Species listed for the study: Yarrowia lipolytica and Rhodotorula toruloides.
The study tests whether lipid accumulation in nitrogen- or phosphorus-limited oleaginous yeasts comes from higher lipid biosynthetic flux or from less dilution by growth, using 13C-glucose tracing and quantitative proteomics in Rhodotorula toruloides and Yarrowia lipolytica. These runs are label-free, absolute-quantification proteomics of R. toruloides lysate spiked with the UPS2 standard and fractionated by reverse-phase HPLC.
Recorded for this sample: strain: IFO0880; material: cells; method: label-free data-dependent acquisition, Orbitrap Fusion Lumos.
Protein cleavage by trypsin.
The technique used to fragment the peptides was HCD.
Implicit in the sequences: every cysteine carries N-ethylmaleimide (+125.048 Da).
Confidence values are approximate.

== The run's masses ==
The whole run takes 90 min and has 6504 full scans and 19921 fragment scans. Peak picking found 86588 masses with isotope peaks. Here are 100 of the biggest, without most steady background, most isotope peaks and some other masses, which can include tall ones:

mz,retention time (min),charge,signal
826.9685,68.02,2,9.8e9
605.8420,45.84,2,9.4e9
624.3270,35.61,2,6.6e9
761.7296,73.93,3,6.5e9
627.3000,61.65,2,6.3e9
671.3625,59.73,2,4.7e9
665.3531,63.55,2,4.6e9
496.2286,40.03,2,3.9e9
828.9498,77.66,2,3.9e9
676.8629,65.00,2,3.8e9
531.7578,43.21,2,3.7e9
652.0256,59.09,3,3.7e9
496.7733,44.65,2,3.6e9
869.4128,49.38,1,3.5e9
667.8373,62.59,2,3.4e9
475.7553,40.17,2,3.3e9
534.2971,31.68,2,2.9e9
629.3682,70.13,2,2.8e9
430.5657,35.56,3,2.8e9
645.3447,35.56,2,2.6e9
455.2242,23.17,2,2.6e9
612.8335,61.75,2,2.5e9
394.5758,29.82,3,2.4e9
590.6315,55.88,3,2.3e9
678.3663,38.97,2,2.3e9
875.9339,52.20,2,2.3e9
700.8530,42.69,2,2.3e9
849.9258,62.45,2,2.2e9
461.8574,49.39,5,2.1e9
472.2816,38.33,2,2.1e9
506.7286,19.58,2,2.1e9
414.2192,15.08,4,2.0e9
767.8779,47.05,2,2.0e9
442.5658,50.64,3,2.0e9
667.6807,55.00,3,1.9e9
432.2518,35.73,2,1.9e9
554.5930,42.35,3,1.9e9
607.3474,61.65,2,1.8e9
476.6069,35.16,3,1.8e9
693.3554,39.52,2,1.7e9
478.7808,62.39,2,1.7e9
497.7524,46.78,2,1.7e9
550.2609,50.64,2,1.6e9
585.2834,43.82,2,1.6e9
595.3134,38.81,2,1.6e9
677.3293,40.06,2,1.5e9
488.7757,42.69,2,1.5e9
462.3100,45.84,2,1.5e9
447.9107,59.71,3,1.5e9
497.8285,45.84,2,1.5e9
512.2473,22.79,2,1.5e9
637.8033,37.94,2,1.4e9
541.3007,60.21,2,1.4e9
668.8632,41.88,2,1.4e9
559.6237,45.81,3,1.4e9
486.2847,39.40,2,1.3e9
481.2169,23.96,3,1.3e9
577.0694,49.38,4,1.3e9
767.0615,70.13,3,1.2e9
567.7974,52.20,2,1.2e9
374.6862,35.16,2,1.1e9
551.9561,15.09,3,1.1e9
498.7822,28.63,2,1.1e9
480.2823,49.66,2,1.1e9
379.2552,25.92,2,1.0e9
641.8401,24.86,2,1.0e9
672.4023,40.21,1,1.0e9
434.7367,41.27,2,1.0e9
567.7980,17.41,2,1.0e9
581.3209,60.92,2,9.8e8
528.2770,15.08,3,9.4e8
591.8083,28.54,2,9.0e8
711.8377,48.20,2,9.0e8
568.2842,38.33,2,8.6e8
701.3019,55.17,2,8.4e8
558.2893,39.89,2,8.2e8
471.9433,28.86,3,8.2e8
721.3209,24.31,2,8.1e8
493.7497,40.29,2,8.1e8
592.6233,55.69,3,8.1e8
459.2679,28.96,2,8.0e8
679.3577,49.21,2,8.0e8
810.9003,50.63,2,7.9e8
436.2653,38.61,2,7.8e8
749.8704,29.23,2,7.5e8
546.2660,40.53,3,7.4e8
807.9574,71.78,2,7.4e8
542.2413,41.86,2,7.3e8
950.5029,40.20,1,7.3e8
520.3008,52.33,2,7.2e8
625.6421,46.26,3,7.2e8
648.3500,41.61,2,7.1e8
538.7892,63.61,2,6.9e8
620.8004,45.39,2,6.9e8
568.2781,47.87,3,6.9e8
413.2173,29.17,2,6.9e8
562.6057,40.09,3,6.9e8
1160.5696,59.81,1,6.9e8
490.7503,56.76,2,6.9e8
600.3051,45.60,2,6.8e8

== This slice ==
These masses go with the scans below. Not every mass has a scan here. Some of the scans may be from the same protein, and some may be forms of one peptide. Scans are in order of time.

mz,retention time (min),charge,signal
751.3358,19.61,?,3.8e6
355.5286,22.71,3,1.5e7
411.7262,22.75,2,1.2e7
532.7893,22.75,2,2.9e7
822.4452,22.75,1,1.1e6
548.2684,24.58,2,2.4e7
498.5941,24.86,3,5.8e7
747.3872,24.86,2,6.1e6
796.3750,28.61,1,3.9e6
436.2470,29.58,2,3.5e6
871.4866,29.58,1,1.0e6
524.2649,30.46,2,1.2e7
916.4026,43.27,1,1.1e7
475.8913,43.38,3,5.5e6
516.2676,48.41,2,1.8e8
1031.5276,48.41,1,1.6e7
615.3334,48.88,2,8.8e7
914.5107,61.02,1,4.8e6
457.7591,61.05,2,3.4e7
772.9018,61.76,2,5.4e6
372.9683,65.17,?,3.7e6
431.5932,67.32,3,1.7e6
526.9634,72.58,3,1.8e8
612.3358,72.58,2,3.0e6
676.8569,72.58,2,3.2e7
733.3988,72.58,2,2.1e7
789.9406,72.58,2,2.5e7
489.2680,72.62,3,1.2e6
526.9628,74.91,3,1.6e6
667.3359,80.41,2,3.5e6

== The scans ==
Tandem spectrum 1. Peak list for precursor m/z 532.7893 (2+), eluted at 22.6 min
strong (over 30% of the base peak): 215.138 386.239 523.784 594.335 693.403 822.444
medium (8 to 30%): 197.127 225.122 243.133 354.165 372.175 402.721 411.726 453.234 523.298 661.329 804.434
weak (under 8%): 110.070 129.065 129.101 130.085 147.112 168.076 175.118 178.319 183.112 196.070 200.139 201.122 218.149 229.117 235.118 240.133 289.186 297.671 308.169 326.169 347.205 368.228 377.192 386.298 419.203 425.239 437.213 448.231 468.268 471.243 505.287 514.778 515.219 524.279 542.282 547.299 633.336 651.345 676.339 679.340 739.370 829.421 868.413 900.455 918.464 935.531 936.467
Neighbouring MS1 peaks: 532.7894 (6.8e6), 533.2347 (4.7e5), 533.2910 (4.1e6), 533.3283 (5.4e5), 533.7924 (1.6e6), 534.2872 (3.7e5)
Candidate: EIEVAHPAAK
Assignment confidence: 0.99
Other possibilities: none close
Source protein: T-complex protein 1 subunit gamma (AAT19DRAFT_15715, A0A2T0A4M0)
Annotation: 147.112: y1 | 218.149: y2 | 289.186: y3 | 386.239: y4 | 523.298: y5 | 594.335: y6 | 297.671: y6++ | 693.403: y7 | 347.205: y7++ | 822.444: y8 | 411.726: y8++ | 935.531: y9 | 468.268: y9++ | 243.133: b2 | 372.175: b3 | 471.243: b4 | 542.282: b5 | 679.340: b6 | 918.464: b9 | 129.101: y1-H2O | 130.085: y1-NH3 | 200.139: y2-H2O | 201.122: y2-NH3 | 368.228: y4-H2O | 804.434: y8-H2O | 402.721: y8-H2O++ | 225.122: b2-H2O | 354.165: b3-H2O | 453.234: b4-H2O | 661.329: b6-H2O | 829.421: b8-H2O | 900.455: b9-H2O | 215.138: a2 | 651.345: a6 | 523.784: precursor-H2O++ | 524.279: precursor-NH3++ | 229.117: int(EV) | 235.118: int(HP) | 240.133: int(PAA) | 308.169: int(VAH) | 377.192: int(AHPA) | 437.213: int(EVAH) | 110.070: immonium H

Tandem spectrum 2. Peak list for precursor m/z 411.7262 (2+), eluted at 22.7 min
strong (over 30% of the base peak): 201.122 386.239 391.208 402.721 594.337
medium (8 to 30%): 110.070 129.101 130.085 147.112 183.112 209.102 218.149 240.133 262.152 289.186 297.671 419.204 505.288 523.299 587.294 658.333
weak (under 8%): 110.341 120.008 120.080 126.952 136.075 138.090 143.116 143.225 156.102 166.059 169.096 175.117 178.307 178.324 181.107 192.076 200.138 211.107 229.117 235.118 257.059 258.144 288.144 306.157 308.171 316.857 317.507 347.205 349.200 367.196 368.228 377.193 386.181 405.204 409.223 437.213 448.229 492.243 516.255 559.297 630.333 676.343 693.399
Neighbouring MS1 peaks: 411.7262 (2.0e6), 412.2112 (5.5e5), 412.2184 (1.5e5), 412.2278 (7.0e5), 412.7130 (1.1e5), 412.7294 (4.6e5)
Against scan 1, this peptide measures about 242.13 Da lighter. The two peak together, so the shorter may have broken off the longer in the ion source. The peaks in common include scan 1's y2, y3, y4, y5, y6, y6++, y7 and y7++. Moved by the same mass: that scan's b4 to 229.117 (b2 here), b6 to 437.213 (b4 here), b9 to 676.343 (b7 here).
Candidate: EVAHPAAK
Assignment confidence: 0.99
Other possibilities: none close
Source protein: T-complex protein 1 subunit gamma (AAT19DRAFT_15715, A0A2T0A4M0)
Annotation: 147.112: y1 | 218.149: y2 | 289.186: y3 | 386.239: y4 | 523.299: y5 | 262.152: y5++ | 594.337: y6 | 297.671: y6++ | 693.399: y7 | 347.205: y7++ | 229.117: b2 | 437.213: b4 | 676.343: b7 | 129.101: y1-H2O | 130.085: y1-NH3 | 200.138: y2-H2O | 368.228: y4-H2O | 211.107: b2-H2O | 419.204: b4-H2O | 516.255: b5-H2O | 587.294: b6-H2O | 658.333: b7-H2O | 201.122: a2 | 402.721: precursor-H2O++ | 169.096: int(PA) | 181.107: int(AH-CO) | 209.102: int(AH) | 235.118: int(HP) | 240.133: int(PAA) | 306.157: int(AHP) | 308.171: int(VAH) | 377.193: int(AHPA) | 110.070: immonium H

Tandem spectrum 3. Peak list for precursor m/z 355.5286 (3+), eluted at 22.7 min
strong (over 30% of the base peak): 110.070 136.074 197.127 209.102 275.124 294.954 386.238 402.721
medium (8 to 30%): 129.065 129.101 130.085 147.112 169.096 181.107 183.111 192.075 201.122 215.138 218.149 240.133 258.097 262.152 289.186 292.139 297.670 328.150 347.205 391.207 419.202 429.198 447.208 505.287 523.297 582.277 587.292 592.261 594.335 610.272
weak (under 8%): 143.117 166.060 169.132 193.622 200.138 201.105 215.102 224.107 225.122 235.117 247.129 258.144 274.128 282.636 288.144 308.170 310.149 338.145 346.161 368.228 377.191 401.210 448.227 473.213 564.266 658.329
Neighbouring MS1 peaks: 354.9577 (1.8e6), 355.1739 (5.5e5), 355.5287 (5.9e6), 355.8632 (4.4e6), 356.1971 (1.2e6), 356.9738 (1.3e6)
The same neutral mass as scan 1, in a different charge state and at about the same time. Shared peaks include that scan's y1, y2, y3, y4, y5, y6, y6++ and y7++.
Candidate: EIEVAHPAAK
Assignment confidence: 0.99
Other possibilities: none close
Source protein: T-complex protein 1 subunit gamma (AAT19DRAFT_15715, A0A2T0A4M0)
Annotation: 147.112: y1 | 218.149: y2 | 289.186: y3 | 386.238: y4 | 193.622: y4++ | 523.297: y5 | 262.152: y5++ | 594.335: y6 | 297.670: y6++ | 347.205: y7++ | 129.101: y1-H2O | 130.085: y1-NH3 | 200.138: y2-H2O | 201.122: y2-NH3 | 368.228: y4-H2O | 402.721: y8-H2O++ | 225.122: b2-H2O | 215.138: a2 | 240.133: int(PAA) | 308.170: int(VAH) | 377.191: int(AHPA) | 110.070: immonium H

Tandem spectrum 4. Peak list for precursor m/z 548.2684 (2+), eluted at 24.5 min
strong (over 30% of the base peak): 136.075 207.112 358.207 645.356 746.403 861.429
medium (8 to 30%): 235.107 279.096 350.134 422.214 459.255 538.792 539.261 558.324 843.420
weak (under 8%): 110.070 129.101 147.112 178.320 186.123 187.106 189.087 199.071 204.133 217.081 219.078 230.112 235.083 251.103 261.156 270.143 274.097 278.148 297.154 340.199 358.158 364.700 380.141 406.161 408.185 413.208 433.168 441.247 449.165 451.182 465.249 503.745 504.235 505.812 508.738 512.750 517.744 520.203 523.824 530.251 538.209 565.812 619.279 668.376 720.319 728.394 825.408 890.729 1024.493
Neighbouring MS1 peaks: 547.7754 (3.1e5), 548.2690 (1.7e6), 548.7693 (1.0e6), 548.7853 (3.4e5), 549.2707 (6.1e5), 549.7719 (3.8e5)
Candidate: AYDTSVTPGGK
Assignment confidence: 0.99
Other possibilities: none close
Source protein: Phospholipid-transporting ATPase (Rt10032_c19g6151, A0A511KRH8)
Annotation: 147.112: y1 | 204.133: y2 | 261.156: y3 | 358.207: y4 | 459.255: y5 | 558.324: y6 | 645.356: y7 | 746.403: y8 | 861.429: y9 | 1024.493: y10 | 512.750: y10++ | 235.107: b2 | 350.134: b3 | 451.182: b4 | 538.209: b5 | 129.101: y1-H2O | 186.123: y2-H2O | 187.106: y2-NH3 | 340.199: y4-H2O | 441.247: y5-H2O | 728.394: y8-H2O | 364.700: y8-H2O++ | 843.420: y9-H2O | 422.214: y9-H2O++ | 503.745: y10-H2O++ | 504.235: y10-NH3++ | 433.168: b4-H2O | 520.203: b5-H2O | 720.319: b7-H2O | 207.112: a2 | 539.261: precursor-H2O++ | 189.087: int(TS) | 199.071: int(DT-H2O) | 217.081: int(DT) | 251.103: int(YD-CO) | 279.096: int(YD) | 380.141: int(YDT) | 136.075: immonium Y

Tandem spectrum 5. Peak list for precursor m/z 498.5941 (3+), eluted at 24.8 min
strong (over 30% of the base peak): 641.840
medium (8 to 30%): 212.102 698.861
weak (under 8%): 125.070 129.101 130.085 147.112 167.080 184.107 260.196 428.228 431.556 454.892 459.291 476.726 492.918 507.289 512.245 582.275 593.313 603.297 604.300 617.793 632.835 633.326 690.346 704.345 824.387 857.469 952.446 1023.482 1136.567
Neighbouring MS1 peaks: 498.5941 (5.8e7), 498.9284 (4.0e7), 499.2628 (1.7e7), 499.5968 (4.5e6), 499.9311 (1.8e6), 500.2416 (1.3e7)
Candidate: PNPGDRPTAEQALK
Assignment confidence: 0.99
Other possibilities: none close
Source protein: FGENESH: predicted gene_10.64 protein (FGENESH: predicted gene_10.64, A0A0K3CQA6)
Annotation: 147.112: y1 | 260.196: y2 | 459.291: y4 | 857.469: y8 | 507.289: y9++ | 593.313: y11++ | 641.840: y12++ | 428.228: y12+++ | 698.861: y13++ | 212.102: b2 | 582.275: b11++ | 617.793: b12++ | 129.101: y1-H2O | 130.085: y1-NH3 | 632.835: y12-H2O++ | 633.326: y12-NH3++ | 690.346: y13-NH3++ | 184.107: a2 | 492.918: precursor-NH3+++

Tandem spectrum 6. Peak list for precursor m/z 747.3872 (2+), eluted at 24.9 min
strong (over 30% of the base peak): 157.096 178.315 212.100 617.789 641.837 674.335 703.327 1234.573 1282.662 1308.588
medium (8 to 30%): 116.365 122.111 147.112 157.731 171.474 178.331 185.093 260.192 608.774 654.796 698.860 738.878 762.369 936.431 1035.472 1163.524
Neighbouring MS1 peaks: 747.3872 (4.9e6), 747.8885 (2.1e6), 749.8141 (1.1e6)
Same neutral mass as scan 5, in a different charge state and at about the same time. Recurring here: that scan's b2, b12++, y1, y2, y12++ and y13++.
Candidate: PNPGDRPTAEQALK
Assignment confidence: 0.90
Other possibilities: none close
Source protein: FGENESH: predicted gene_10.64 protein (FGENESH: predicted gene_10.64, A0A0K3CQA6)
Annotation: 147.112: y1 | 260.192: y2 | 1282.662: y12 | 641.837: y12++ | 698.860: y13++ | 212.100: b2 | 1035.472: b10 | 1163.524: b11 | 1234.573: b12 | 617.789: b12++ | 674.335: b13++ | 608.774: b12-H2O++ | 738.878: precursor-NH3++

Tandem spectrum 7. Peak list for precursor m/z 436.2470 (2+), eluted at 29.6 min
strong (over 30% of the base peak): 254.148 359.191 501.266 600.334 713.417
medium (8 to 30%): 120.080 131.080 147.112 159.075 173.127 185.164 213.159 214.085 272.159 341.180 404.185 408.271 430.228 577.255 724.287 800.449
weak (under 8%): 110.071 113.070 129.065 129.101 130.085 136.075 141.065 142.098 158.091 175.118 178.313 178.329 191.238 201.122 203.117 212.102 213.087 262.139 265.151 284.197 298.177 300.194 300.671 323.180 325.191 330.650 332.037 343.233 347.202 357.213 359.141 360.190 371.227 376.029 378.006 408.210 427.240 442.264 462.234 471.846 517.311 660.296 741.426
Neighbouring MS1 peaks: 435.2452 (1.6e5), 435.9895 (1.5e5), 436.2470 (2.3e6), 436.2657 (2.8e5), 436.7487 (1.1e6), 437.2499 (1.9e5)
Candidate: ASLVAAPDK
Assignment confidence: 0.99
Other possibilities: none close
Source protein: RHTO0S03e04786g1_1 (RHTO0S_03e04786g, A0A061AKQ6)
Annotation: 147.112: y1 | 262.139: y2 | 359.191: y3 | 430.228: y4 | 501.266: y5 | 600.334: y6 | 300.671: y6++ | 713.417: y7 | 357.213: y7++ | 800.449: y8 | 159.075: b2 | 272.159: b3 | 371.227: b4 | 442.264: b5 | 129.101: y1-H2O | 130.085: y1-NH3 | 341.180: y3-H2O | 141.065: b2-H2O | 254.148: b3-H2O | 131.080: a2 | 343.233: a4 | 427.240: precursor-H2O++ | 173.127: int(SL-CO) | 185.164: int(LV-CO) | 201.122: int(SL) | 213.087: int(PD) | 213.159: int(LV) | 284.197: int(LVA)

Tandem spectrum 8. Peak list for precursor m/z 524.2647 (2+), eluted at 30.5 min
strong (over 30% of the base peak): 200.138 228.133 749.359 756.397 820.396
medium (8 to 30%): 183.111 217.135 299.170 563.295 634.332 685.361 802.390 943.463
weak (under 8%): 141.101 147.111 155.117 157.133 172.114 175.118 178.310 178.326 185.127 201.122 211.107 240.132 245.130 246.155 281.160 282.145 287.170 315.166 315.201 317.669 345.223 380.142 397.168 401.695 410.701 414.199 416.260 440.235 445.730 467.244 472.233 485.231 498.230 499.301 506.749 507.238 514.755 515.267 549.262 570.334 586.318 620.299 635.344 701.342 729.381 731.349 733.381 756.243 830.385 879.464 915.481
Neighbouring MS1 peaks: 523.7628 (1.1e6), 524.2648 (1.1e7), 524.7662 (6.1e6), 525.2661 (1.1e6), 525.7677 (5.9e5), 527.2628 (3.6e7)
Candidate: NLADAM[Oxidation]AVAR
Assignment confidence: 0.99
Other possibilities: none close
Source protein: T-complex protein 1 subunit gamma (AAT19DRAFT_15715, A0A2T0A4M0)
Annotation: 175.118: y1 | 246.155: y2 | 345.223: y3 | 416.260: y4 | 563.295: y5 | 634.332: y6 | 317.669: y6++ | 749.359: y7 | 820.396: y8 | 410.701: y8++ | 467.244: y9++ | 228.133: b2 | 299.170: b3 | 414.199: b4 | 485.231: b5 | 570.334: y6-CH4SO | 685.361: y7-CH4SO | 731.349: y7-H2O | 756.397: y8-CH4SO | 401.695: y8-H2O++ | 211.107: b2-NH3 | 281.160: b3-H2O | 282.145: b3-NH3 | 397.168: b4-NH3 | 200.138: a2 | 157.133: int(LA-CO) | 185.127: int(LA)
Likely co-fragmented peptide: MLTDAAEPAK (2+, m/z 523.76): 147.111: y1 | 245.130: b2 | 315.201: y3 | 586.318: y6 | 701.342: y7 | 802.390: y8

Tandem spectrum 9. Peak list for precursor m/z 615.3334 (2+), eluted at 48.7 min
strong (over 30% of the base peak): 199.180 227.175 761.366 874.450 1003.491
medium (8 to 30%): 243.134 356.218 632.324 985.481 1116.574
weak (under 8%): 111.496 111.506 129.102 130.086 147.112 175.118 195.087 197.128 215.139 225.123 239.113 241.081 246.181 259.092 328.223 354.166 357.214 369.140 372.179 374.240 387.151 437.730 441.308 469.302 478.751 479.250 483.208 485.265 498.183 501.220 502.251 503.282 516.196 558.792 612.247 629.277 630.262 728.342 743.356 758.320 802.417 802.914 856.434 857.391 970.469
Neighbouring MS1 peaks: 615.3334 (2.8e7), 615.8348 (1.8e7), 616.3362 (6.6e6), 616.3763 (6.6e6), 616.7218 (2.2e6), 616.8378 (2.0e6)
Candidate: ILEIEEEQVK
Assignment confidence: 0.99
Other possibilities: none close
Source protein: T-complex protein 1 subunit gamma (AAT19DRAFT_15715, A0A2T0A4M0)
Annotation: 147.112: y1 | 246.181: y2 | 374.240: y3 | 503.282: y4 | 632.324: y5 | 761.366: y6 | 874.450: y7 | 437.730: y7++ | 1003.491: y8 | 502.251: y8++ | 1116.574: y9 | 558.792: y9++ | 227.175: b2 | 356.218: b3 | 469.302: b4 | 856.434: b7 | 129.102: y1-H2O | 130.086: y1-NH3 | 357.214: y3-NH3 | 743.356: y6-H2O | 372.179: y6-H2O++ | 985.481: y8-H2O | 199.180: a2 | 328.223: a3 | 441.308: a4 | 215.139: int(LE-CO) | 225.123: int(LE-H2O) | 241.081: int(EE-H2O) | 243.134: int(LE) | 259.092: int(EE) | 369.140: int(EEQ-H2O) | 387.151: int(EEQ) | 501.220: int(EIEE) | 516.196: int(EEEQ)

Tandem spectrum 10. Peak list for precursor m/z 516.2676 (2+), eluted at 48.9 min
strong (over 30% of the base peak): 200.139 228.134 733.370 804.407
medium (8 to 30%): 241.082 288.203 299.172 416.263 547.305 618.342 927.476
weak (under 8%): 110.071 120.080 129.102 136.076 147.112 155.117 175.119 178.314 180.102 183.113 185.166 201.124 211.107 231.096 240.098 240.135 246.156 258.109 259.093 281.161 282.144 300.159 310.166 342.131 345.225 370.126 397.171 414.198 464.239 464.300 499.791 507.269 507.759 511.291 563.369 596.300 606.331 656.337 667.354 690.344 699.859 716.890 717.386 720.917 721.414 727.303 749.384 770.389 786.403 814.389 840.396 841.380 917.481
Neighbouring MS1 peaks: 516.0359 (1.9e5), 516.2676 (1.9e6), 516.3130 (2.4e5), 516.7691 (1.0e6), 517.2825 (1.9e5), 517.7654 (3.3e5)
Compared with scan 8, the neutral mass is about 15.99 Da lighter. Recurring here: that scan's b2, b3, b4, y1, y2, y3 and y4. Shifted by that mass: scan 8's y5 to 547.305, y6 to 618.342, y7 to 733.370, y8 to 804.407.
Candidate: NLADAMAVAR
Assignment confidence: 0.99
Other possibilities: none close
Source protein: T-complex protein 1 subunit gamma (AAT19DRAFT_15715, A0A2T0A4M0)
Annotation: 175.119: y1 | 246.156: y2 | 345.225: y3 | 416.263: y4 | 547.305: y5 | 618.342: y6 | 733.370: y7 | 804.407: y8 | 917.481: y9 | 228.134: b2 | 299.172: b3 | 414.198: b4 | 786.403: y8-H2O | 211.107: b2-NH3 | 281.161: b3-H2O | 282.144: b3-NH3 | 397.171: b4-NH3 | 840.396: b9-NH3 | 200.139: a2 | 507.269: precursor-H2O++ | 507.759: precursor-NH3++ | 258.109: int(ADA) | 300.159: int(LAD)

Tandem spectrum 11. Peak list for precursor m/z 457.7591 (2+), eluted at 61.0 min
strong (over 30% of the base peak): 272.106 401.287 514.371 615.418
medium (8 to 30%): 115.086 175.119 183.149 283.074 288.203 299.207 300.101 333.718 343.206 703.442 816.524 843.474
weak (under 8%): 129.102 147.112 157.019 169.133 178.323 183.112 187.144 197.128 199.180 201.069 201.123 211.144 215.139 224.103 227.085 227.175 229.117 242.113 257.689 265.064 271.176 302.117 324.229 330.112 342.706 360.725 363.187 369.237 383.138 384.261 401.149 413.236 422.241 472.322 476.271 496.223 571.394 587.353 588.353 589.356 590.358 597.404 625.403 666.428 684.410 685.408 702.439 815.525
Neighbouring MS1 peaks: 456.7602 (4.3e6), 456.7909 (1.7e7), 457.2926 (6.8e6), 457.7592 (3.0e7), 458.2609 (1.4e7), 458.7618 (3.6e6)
Candidate: ACTILLR
Assignment confidence: 0.99
Other possibilities: none close
Source protein: T-complex protein 1 subunit gamma (AAT19DRAFT_15715, A0A2T0A4M0)
Annotation: 175.119: y1 | 288.203: y2 | 401.287: y3 | 514.371: y4 | 257.689: y4++ | 615.418: y5 | 843.474: y6 | 422.241: y6++ | 300.101: b2 | 401.149: b3 | 271.176: y2-NH3 | 384.261: y3-NH3 | 597.404: y5-H2O | 299.207: y5-H2O++ | 413.236: y6-H2O++ | 383.138: b3-H2O | 496.223: b4-H2O | 272.106: a2 | 187.144: int(TI-CO) | 197.128: int(TI-H2O) | 199.180: int(IL-CO) | 215.139: int(TI) | 227.175: int(IL) | 302.117: int(CT-CO) | 330.112: int(CT)

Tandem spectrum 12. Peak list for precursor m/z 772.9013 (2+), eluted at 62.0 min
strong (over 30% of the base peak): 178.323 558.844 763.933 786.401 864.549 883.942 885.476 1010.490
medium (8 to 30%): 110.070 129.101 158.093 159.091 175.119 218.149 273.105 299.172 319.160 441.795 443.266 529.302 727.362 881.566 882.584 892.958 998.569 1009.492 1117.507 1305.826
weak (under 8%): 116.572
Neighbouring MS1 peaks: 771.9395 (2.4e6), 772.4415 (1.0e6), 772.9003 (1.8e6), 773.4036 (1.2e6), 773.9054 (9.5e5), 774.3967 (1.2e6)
Candidate: unassigned

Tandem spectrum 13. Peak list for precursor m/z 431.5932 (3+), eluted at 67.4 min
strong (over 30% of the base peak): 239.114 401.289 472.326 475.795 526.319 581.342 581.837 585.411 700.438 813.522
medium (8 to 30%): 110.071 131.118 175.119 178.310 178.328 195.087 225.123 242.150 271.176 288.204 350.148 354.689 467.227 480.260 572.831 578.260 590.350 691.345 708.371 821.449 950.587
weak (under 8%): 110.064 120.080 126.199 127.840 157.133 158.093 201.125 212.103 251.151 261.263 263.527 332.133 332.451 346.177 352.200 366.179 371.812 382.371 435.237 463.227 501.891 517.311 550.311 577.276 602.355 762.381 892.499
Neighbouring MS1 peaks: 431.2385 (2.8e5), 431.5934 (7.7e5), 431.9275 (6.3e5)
Candidate: LQTHLDLALLR
Assignment confidence: 0.99
Other possibilities: none close
Source protein: FGENESH: predicted gene_10.68 protein (FGENESH: predicted gene_10.68, A0A0K3CLR0)
Annotation: 175.119: y1 | 288.204: y2 | 401.289: y3 | 472.326: y4 | 585.411: y5 | 700.438: y6 | 813.522: y7 | 950.587: y8 | 475.795: y8++ | 526.319: y9++ | 590.350: y10++ | 242.150: b2 | 480.260: b4 | 708.371: b6 | 354.689: b6++ | 821.449: b7 | 892.499: b8 | 158.093: y1-NH3 | 271.176: y2-NH3 | 517.311: y9-H2O++ | 581.342: y10-H2O++ | 581.837: y10-NH3++ | 225.123: b2-NH3 | 691.345: b6-NH3 | 346.177: b6-NH3++ | 239.114: int(TH) | 251.151: int(HL) | 352.200: int(THL) | 366.179: int(HLD) | 467.227: int(THLD) | 110.071: immonium H

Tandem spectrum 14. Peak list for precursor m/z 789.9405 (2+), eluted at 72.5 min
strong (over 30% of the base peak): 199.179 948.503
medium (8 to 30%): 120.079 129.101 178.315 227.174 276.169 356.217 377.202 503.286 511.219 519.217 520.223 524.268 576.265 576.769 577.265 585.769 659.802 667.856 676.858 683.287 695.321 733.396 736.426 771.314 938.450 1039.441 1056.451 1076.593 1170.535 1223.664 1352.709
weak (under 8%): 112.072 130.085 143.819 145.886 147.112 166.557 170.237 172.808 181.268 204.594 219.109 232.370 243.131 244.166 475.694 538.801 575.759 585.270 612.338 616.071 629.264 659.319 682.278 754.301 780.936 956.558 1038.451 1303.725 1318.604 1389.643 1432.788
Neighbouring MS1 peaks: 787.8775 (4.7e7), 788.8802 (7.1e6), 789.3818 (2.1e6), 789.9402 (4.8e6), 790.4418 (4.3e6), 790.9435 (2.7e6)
Candidate: IIEFKPDIVFTEK
Assignment confidence: 0.99
Other possibilities: none close
Source protein: T-complex protein 1 subunit gamma (AAT19DRAFT_15715, A0A2T0A4M0)
Annotation: 147.112: y1 | 377.202: y3 | 524.268: y4 | 736.426: y6 | 948.503: y8 | 1076.593: y9 | 538.801: y9++ | 1223.664: y10 | 612.338: y10++ | 1352.709: y11 | 676.858: y11++ | 733.396: y12++ | 227.174: b2 | 356.217: b3 | 503.286: b4 | 956.558: b8 | 1303.725: b11 | 1432.788: b12 | 129.101: y1-H2O | 130.085: y1-NH3 | 667.856: y11-H2O++ | 199.179: a2 | 780.936: precursor-H2O++ | 243.131: int(IE) | 276.169: int(FK) | 120.079: immonium F

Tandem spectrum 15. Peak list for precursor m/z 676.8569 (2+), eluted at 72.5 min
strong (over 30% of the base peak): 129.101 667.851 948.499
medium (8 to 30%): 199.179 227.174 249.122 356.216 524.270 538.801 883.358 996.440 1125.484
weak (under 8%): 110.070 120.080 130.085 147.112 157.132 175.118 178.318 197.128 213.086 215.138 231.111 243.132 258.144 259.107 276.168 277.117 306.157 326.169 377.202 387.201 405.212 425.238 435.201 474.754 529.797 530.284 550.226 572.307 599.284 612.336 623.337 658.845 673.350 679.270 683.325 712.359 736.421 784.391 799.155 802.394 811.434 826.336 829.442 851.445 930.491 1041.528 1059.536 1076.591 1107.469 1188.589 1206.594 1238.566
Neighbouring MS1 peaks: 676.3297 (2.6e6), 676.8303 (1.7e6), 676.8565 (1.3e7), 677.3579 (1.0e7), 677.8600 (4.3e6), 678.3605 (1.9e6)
Compared with scan 14, the neutral mass is about 226.17 Da lighter. The two peak together, so the shorter may have broken off the longer in the ion source. Shared peaks include that scan's y1, y3, y4, y6, y8, y9, y9++ and y10++. Shifted by that mass: scan 14's b4 to 277.117 (b2 here).
Candidate: EFKPDIVFTEK
Assignment confidence: 0.99
Other possibilities: none close
Source protein: T-complex protein 1 subunit gamma (AAT19DRAFT_15715, A0A2T0A4M0)
Annotation: 147.112: y1 | 377.202: y3 | 524.270: y4 | 623.337: y5 | 736.421: y6 | 851.445: y7 | 948.499: y8 | 474.754: y8++ | 1076.591: y9 | 538.801: y9++ | 612.336: y10++ | 277.117: b2 | 405.212: b3 | 829.442: b7 | 1206.594: b10 | 129.101: y1-H2O | 130.085: y1-NH3 | 258.144: y2-H2O | 930.491: y8-H2O | 529.797: y9-H2O++ | 259.107: b2-H2O | 387.201: b3-H2O | 599.284: b5-H2O | 712.359: b6-H2O | 811.434: b7-H2O | 1188.589: b10-H2O | 249.122: a2 | 667.851: precursor-H2O++ | 213.086: int(PD) | 276.168: int(FK) | 326.169: int(PDI) | 425.238: int(PDIV) | 572.307: int(PDIVF) | 673.350: int(PDIVFT) | 120.080: immonium F

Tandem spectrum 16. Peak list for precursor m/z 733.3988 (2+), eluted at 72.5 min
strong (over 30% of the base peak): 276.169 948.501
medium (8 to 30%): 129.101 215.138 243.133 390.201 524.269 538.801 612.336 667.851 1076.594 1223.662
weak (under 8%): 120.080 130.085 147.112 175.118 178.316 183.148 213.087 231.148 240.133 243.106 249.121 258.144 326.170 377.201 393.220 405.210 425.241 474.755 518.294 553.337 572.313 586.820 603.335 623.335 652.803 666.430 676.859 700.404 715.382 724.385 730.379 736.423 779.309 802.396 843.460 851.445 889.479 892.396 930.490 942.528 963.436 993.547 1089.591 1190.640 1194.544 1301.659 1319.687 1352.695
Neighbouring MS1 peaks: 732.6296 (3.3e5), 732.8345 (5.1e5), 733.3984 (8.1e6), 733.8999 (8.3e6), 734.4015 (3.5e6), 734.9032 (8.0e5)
Compared with scan 14, this peptide measures about 113.08 Da lighter. The two peak together, so the shorter may have broken off the longer in the ion source. The peaks in common include that scan's y6, y8, y9, y9++, y10, y10++, y11 and y11++. Moved by the same mass: scan 14's b3 to 243.133 (b2 here), b4 to 390.201 (b3 here), b8 to 843.460 (b7 here), b11 to 1190.640 (b10 here), b12 to 1319.687 (b11 here).
Candidate: IEFKPDIVFTEK
Assignment confidence: 0.99
Other possibilities: none close
Source protein: T-complex protein 1 subunit gamma (AAT19DRAFT_15715, A0A2T0A4M0)
Annotation: 147.112: y1 | 377.201: y3 | 524.269: y4 | 623.335: y5 | 736.423: y6 | 851.445: y7 | 948.501: y8 | 474.755: y8++ | 1076.594: y9 | 538.801: y9++ | 1223.662: y10 | 612.336: y10++ | 1352.695: y11 | 676.859: y11++ | 243.133: b2 | 390.201: b3 | 518.294: b4 | 730.379: b6 | 843.460: b7 | 942.528: b8 | 1089.591: b9 | 1190.640: b10 | 1319.687: b11 | 129.101: y1-H2O | 130.085: y1-NH3 | 258.144: y2-H2O | 930.490: y8-H2O | 603.335: y10-H2O++ | 667.851: y11-H2O++ | 586.820: b10-H2O++ | 1301.659: b11-H2O | 215.138: a2 | 724.385: precursor-H2O++ | 213.087: int(PD) | 249.121: int(FT) | 276.169: int(FK) | 326.170: int(PDI) | 405.210: int(EFK) | 425.241: int(PDIV) | 120.080: immonium F

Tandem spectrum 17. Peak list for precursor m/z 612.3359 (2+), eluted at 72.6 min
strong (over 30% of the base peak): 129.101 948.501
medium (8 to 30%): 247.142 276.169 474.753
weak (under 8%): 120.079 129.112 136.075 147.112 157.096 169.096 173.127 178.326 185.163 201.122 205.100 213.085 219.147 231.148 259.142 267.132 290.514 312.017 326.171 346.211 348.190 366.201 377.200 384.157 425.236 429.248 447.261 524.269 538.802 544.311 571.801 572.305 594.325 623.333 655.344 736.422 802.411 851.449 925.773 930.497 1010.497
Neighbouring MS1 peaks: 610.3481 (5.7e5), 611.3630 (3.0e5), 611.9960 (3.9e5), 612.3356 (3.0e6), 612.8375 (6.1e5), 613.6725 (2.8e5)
Compared with scan 15, the neutral mass is about 129.04 Da lighter. The two peak together, so the shorter may have broken off the longer in the ion source. The peaks in common include that scan's y1, y3, y4, y5, y6, y7, y8++ and y9++. Shifted by that mass: that scan's b3 to 276.169 (b2 here).
Candidate: FKPDIVFTEK
Assignment confidence: 0.99
Other possibilities: none close
Source protein: T-complex protein 1 subunit gamma (AAT19DRAFT_15715, A0A2T0A4M0)
Annotation: 147.112: y1 | 377.200: y3 | 524.269: y4 | 623.333: y5 | 736.422: y6 | 851.449: y7 | 474.753: y8++ | 538.802: y9++ | 276.169: b2 | 948.501: b8 | 129.101: y1-H2O | 259.142: b2-NH3 | 930.497: b8-H2O | 213.085: int(PD) | 219.147: int(VF-CO) | 247.142: int(VF) | 326.171: int(PDI) | 348.190: int(VFT) | 425.236: int(PDIV) | 572.305: int(PDIVF) | 120.079: immonium F

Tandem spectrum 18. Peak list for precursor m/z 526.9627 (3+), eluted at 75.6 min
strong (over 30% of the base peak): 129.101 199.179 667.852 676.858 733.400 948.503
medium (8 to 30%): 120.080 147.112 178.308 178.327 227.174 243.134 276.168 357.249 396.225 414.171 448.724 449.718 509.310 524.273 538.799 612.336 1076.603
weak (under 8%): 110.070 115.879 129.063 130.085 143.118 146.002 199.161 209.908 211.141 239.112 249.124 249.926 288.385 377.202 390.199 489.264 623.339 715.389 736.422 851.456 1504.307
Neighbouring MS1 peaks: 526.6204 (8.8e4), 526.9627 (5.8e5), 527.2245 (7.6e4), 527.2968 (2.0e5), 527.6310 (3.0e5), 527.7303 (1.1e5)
Same neutral mass as scan 14, in a different charge state, but 3 min later. Recurring here: that scan's y4, y6, y8, y9, y9++, y10++, y11++ and y12++.
Candidate: IIEFKPDIVFTEK
Assignment confidence: 0.99
Other possibilities: none close
Source protein: T-complex protein 1 subunit gamma (AAT19DRAFT_15715, A0A2T0A4M0)
Annotation: 147.112: y1 | 377.202: y3 | 524.273: y4 | 623.339: y5 | 736.422: y6 | 851.456: y7 | 948.503: y8 | 1076.603: y9 | 538.799: y9++ | 612.336: y10++ | 676.858: y11++ | 733.400: y12++ | 227.174: b2 | 129.101: y1-H2O | 130.085: y1-NH3 | 667.852: y11-H2O++ | 199.179: a2 | 243.134: int(IE) | 249.124: int(FT) | 276.168: int(FK) | 390.199: int(IEF) | 120.080: immonium F

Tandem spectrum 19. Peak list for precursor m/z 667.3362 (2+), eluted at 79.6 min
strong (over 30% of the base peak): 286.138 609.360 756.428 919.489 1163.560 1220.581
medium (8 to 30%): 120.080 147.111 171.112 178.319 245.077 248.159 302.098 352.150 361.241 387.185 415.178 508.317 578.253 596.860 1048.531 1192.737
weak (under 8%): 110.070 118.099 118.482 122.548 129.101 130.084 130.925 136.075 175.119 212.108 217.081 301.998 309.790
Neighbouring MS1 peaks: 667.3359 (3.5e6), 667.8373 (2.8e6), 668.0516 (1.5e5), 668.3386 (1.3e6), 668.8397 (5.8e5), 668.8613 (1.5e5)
Candidate: LGDEYFTFLTK
Assignment confidence: 0.99
Other possibilities: none close
Source protein: T-complex protein 1 subunit gamma (AAT19DRAFT_15715, A0A2T0A4M0)
Annotation: 147.111: y1 | 248.159: y2 | 361.241: y3 | 508.317: y4 | 609.360: y5 | 756.428: y6 | 919.489: y7 | 1048.531: y8 | 1163.560: y9 | 1220.581: y10 | 171.112: b2 | 286.138: b3 | 415.178: b4 | 578.253: b5 | 129.101: y1-H2O | 130.084: y1-NH3 | 387.185: a4 | 217.081: int(DE-CO) | 245.077: int(DE) | 302.098: int(GDE) | 120.080: immonium F | 136.075: immonium Y

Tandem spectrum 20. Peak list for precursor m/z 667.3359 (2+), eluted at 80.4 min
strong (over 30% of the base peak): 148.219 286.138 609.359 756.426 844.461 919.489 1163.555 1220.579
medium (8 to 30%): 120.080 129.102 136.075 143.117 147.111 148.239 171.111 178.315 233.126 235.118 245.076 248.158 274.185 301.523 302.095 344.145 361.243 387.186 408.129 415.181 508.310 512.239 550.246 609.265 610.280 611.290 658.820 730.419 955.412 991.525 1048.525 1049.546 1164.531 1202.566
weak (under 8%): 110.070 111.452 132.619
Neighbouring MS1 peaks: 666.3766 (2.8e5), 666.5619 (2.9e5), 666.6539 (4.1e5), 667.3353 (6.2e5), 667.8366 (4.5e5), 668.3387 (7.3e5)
Same precursor as scan 19. The peaks in common include scan 19's y3, y4, y5, y6, y7, y8, y9 and y10.
Candidate: LGDEYFTFLTK
Assignment confidence: 0.99
Other possibilities: none close
Source protein: T-complex protein 1 subunit gamma (AAT19DRAFT_15715, A0A2T0A4M0)
Annotation: 147.111: y1 | 248.158: y2 | 361.243: y3 | 508.310: y4 | 609.359: y5 | 756.426: y6 | 919.489: y7 | 1048.525: y8 | 1163.555: y9 | 1220.579: y10 | 171.111: b2 | 286.138: b3 | 415.181: b4 | 129.102: y1-H2O | 1202.566: y10-H2O | 955.412: b8-H2O | 143.117: a2 | 387.186: a4 | 658.820: precursor-NH3++ | 245.076: int(DE) | 302.095: int(GDE) | 120.080: immonium F | 136.075: immonium Y

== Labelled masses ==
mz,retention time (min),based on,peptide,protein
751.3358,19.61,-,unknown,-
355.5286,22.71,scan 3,EIEVAHPAAK,T-complex protein 1 subunit gamma (A0A2T0A4M0)
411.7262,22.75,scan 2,EVAHPAAK,T-complex protein 1 subunit gamma (A0A2T0A4M0)
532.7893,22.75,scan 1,EIEVAHPAAK,T-complex protein 1 subunit gamma (A0A2T0A4M0)
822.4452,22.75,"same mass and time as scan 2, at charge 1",EVAHPAAK,T-complex protein 1 subunit gamma (A0A2T0A4M0)
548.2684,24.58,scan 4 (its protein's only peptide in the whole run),AYDTSVTPGGK,Phospholipid-transporting ATPase (A0A511KRH8) (rests on one peptide)
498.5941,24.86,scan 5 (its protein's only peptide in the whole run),PNPGDRPTAEQALK,FGENESH: predicted gene_10.64 protein (A0A0K3CQA6) (rests on one peptide)
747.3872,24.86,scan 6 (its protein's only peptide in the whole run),PNPGDRPTAEQALK,FGENESH: predicted gene_10.64 protein (A0A0K3CQA6) (rests on one peptide)
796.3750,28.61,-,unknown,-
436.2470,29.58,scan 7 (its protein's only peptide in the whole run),ASLVAAPDK,RHTO0S03e04786g1_1 (A0A061AKQ6) (rests on one peptide)
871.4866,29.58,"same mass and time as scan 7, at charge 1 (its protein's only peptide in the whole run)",ASLVAAPDK,RHTO0S03e04786g1_1 (A0A061AKQ6) (rests on one peptide)
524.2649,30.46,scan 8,NLADAM[Oxidation]AVAR,T-complex protein 1 subunit gamma (A0A2T0A4M0)
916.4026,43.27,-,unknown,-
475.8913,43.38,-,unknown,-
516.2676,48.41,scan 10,NLADAMAVAR,T-complex protein 1 subunit gamma (A0A2T0A4M0)
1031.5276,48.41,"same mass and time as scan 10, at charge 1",NLADAMAVAR,T-complex protein 1 subunit gamma (A0A2T0A4M0)
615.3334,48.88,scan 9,ILEIEEEQVK,T-complex protein 1 subunit gamma (A0A2T0A4M0)
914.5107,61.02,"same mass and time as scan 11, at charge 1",ACTILLR,T-complex protein 1 subunit gamma (A0A2T0A4M0)
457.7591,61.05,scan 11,ACTILLR,T-complex protein 1 subunit gamma (A0A2T0A4M0)
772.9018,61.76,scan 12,unknown,-
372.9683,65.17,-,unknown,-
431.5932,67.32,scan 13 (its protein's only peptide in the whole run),LQTHLDLALLR,FGENESH: predicted gene_10.68 protein (A0A0K3CLR0) (rests on one peptide)
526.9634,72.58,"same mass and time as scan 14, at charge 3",IIEFKPDIVFTEK,T-complex protein 1 subunit gamma (A0A2T0A4M0)
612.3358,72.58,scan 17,FKPDIVFTEK,T-complex protein 1 subunit gamma (A0A2T0A4M0)
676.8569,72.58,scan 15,EFKPDIVFTEK,T-complex protein 1 subunit gamma (A0A2T0A4M0)
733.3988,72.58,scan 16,IEFKPDIVFTEK,T-complex protein 1 subunit gamma (A0A2T0A4M0)
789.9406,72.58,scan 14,IIEFKPDIVFTEK,T-complex protein 1 subunit gamma (A0A2T0A4M0)
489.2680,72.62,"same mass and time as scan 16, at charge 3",IEFKPDIVFTEK,T-complex protein 1 subunit gamma (A0A2T0A4M0)
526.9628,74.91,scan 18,IIEFKPDIVFTEK,T-complex protein 1 subunit gamma (A0A2T0A4M0)
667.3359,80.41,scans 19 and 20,LGDEYFTFLTK,T-complex protein 1 subunit gamma (A0A2T0A4M0)

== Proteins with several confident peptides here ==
- Scans 1, 2, 3, 8, 9, 10, 11, 14, 15, 16, 17, 18, 19 and 20: 10 peptides of T-complex protein 1 subunit gamma (AAT19DRAFT_15715, A0A2T0A4M0). These scans cover residues 67-76, 265-274, 280-292, 353-363, 369-375 and 388-397 of its 542 residues.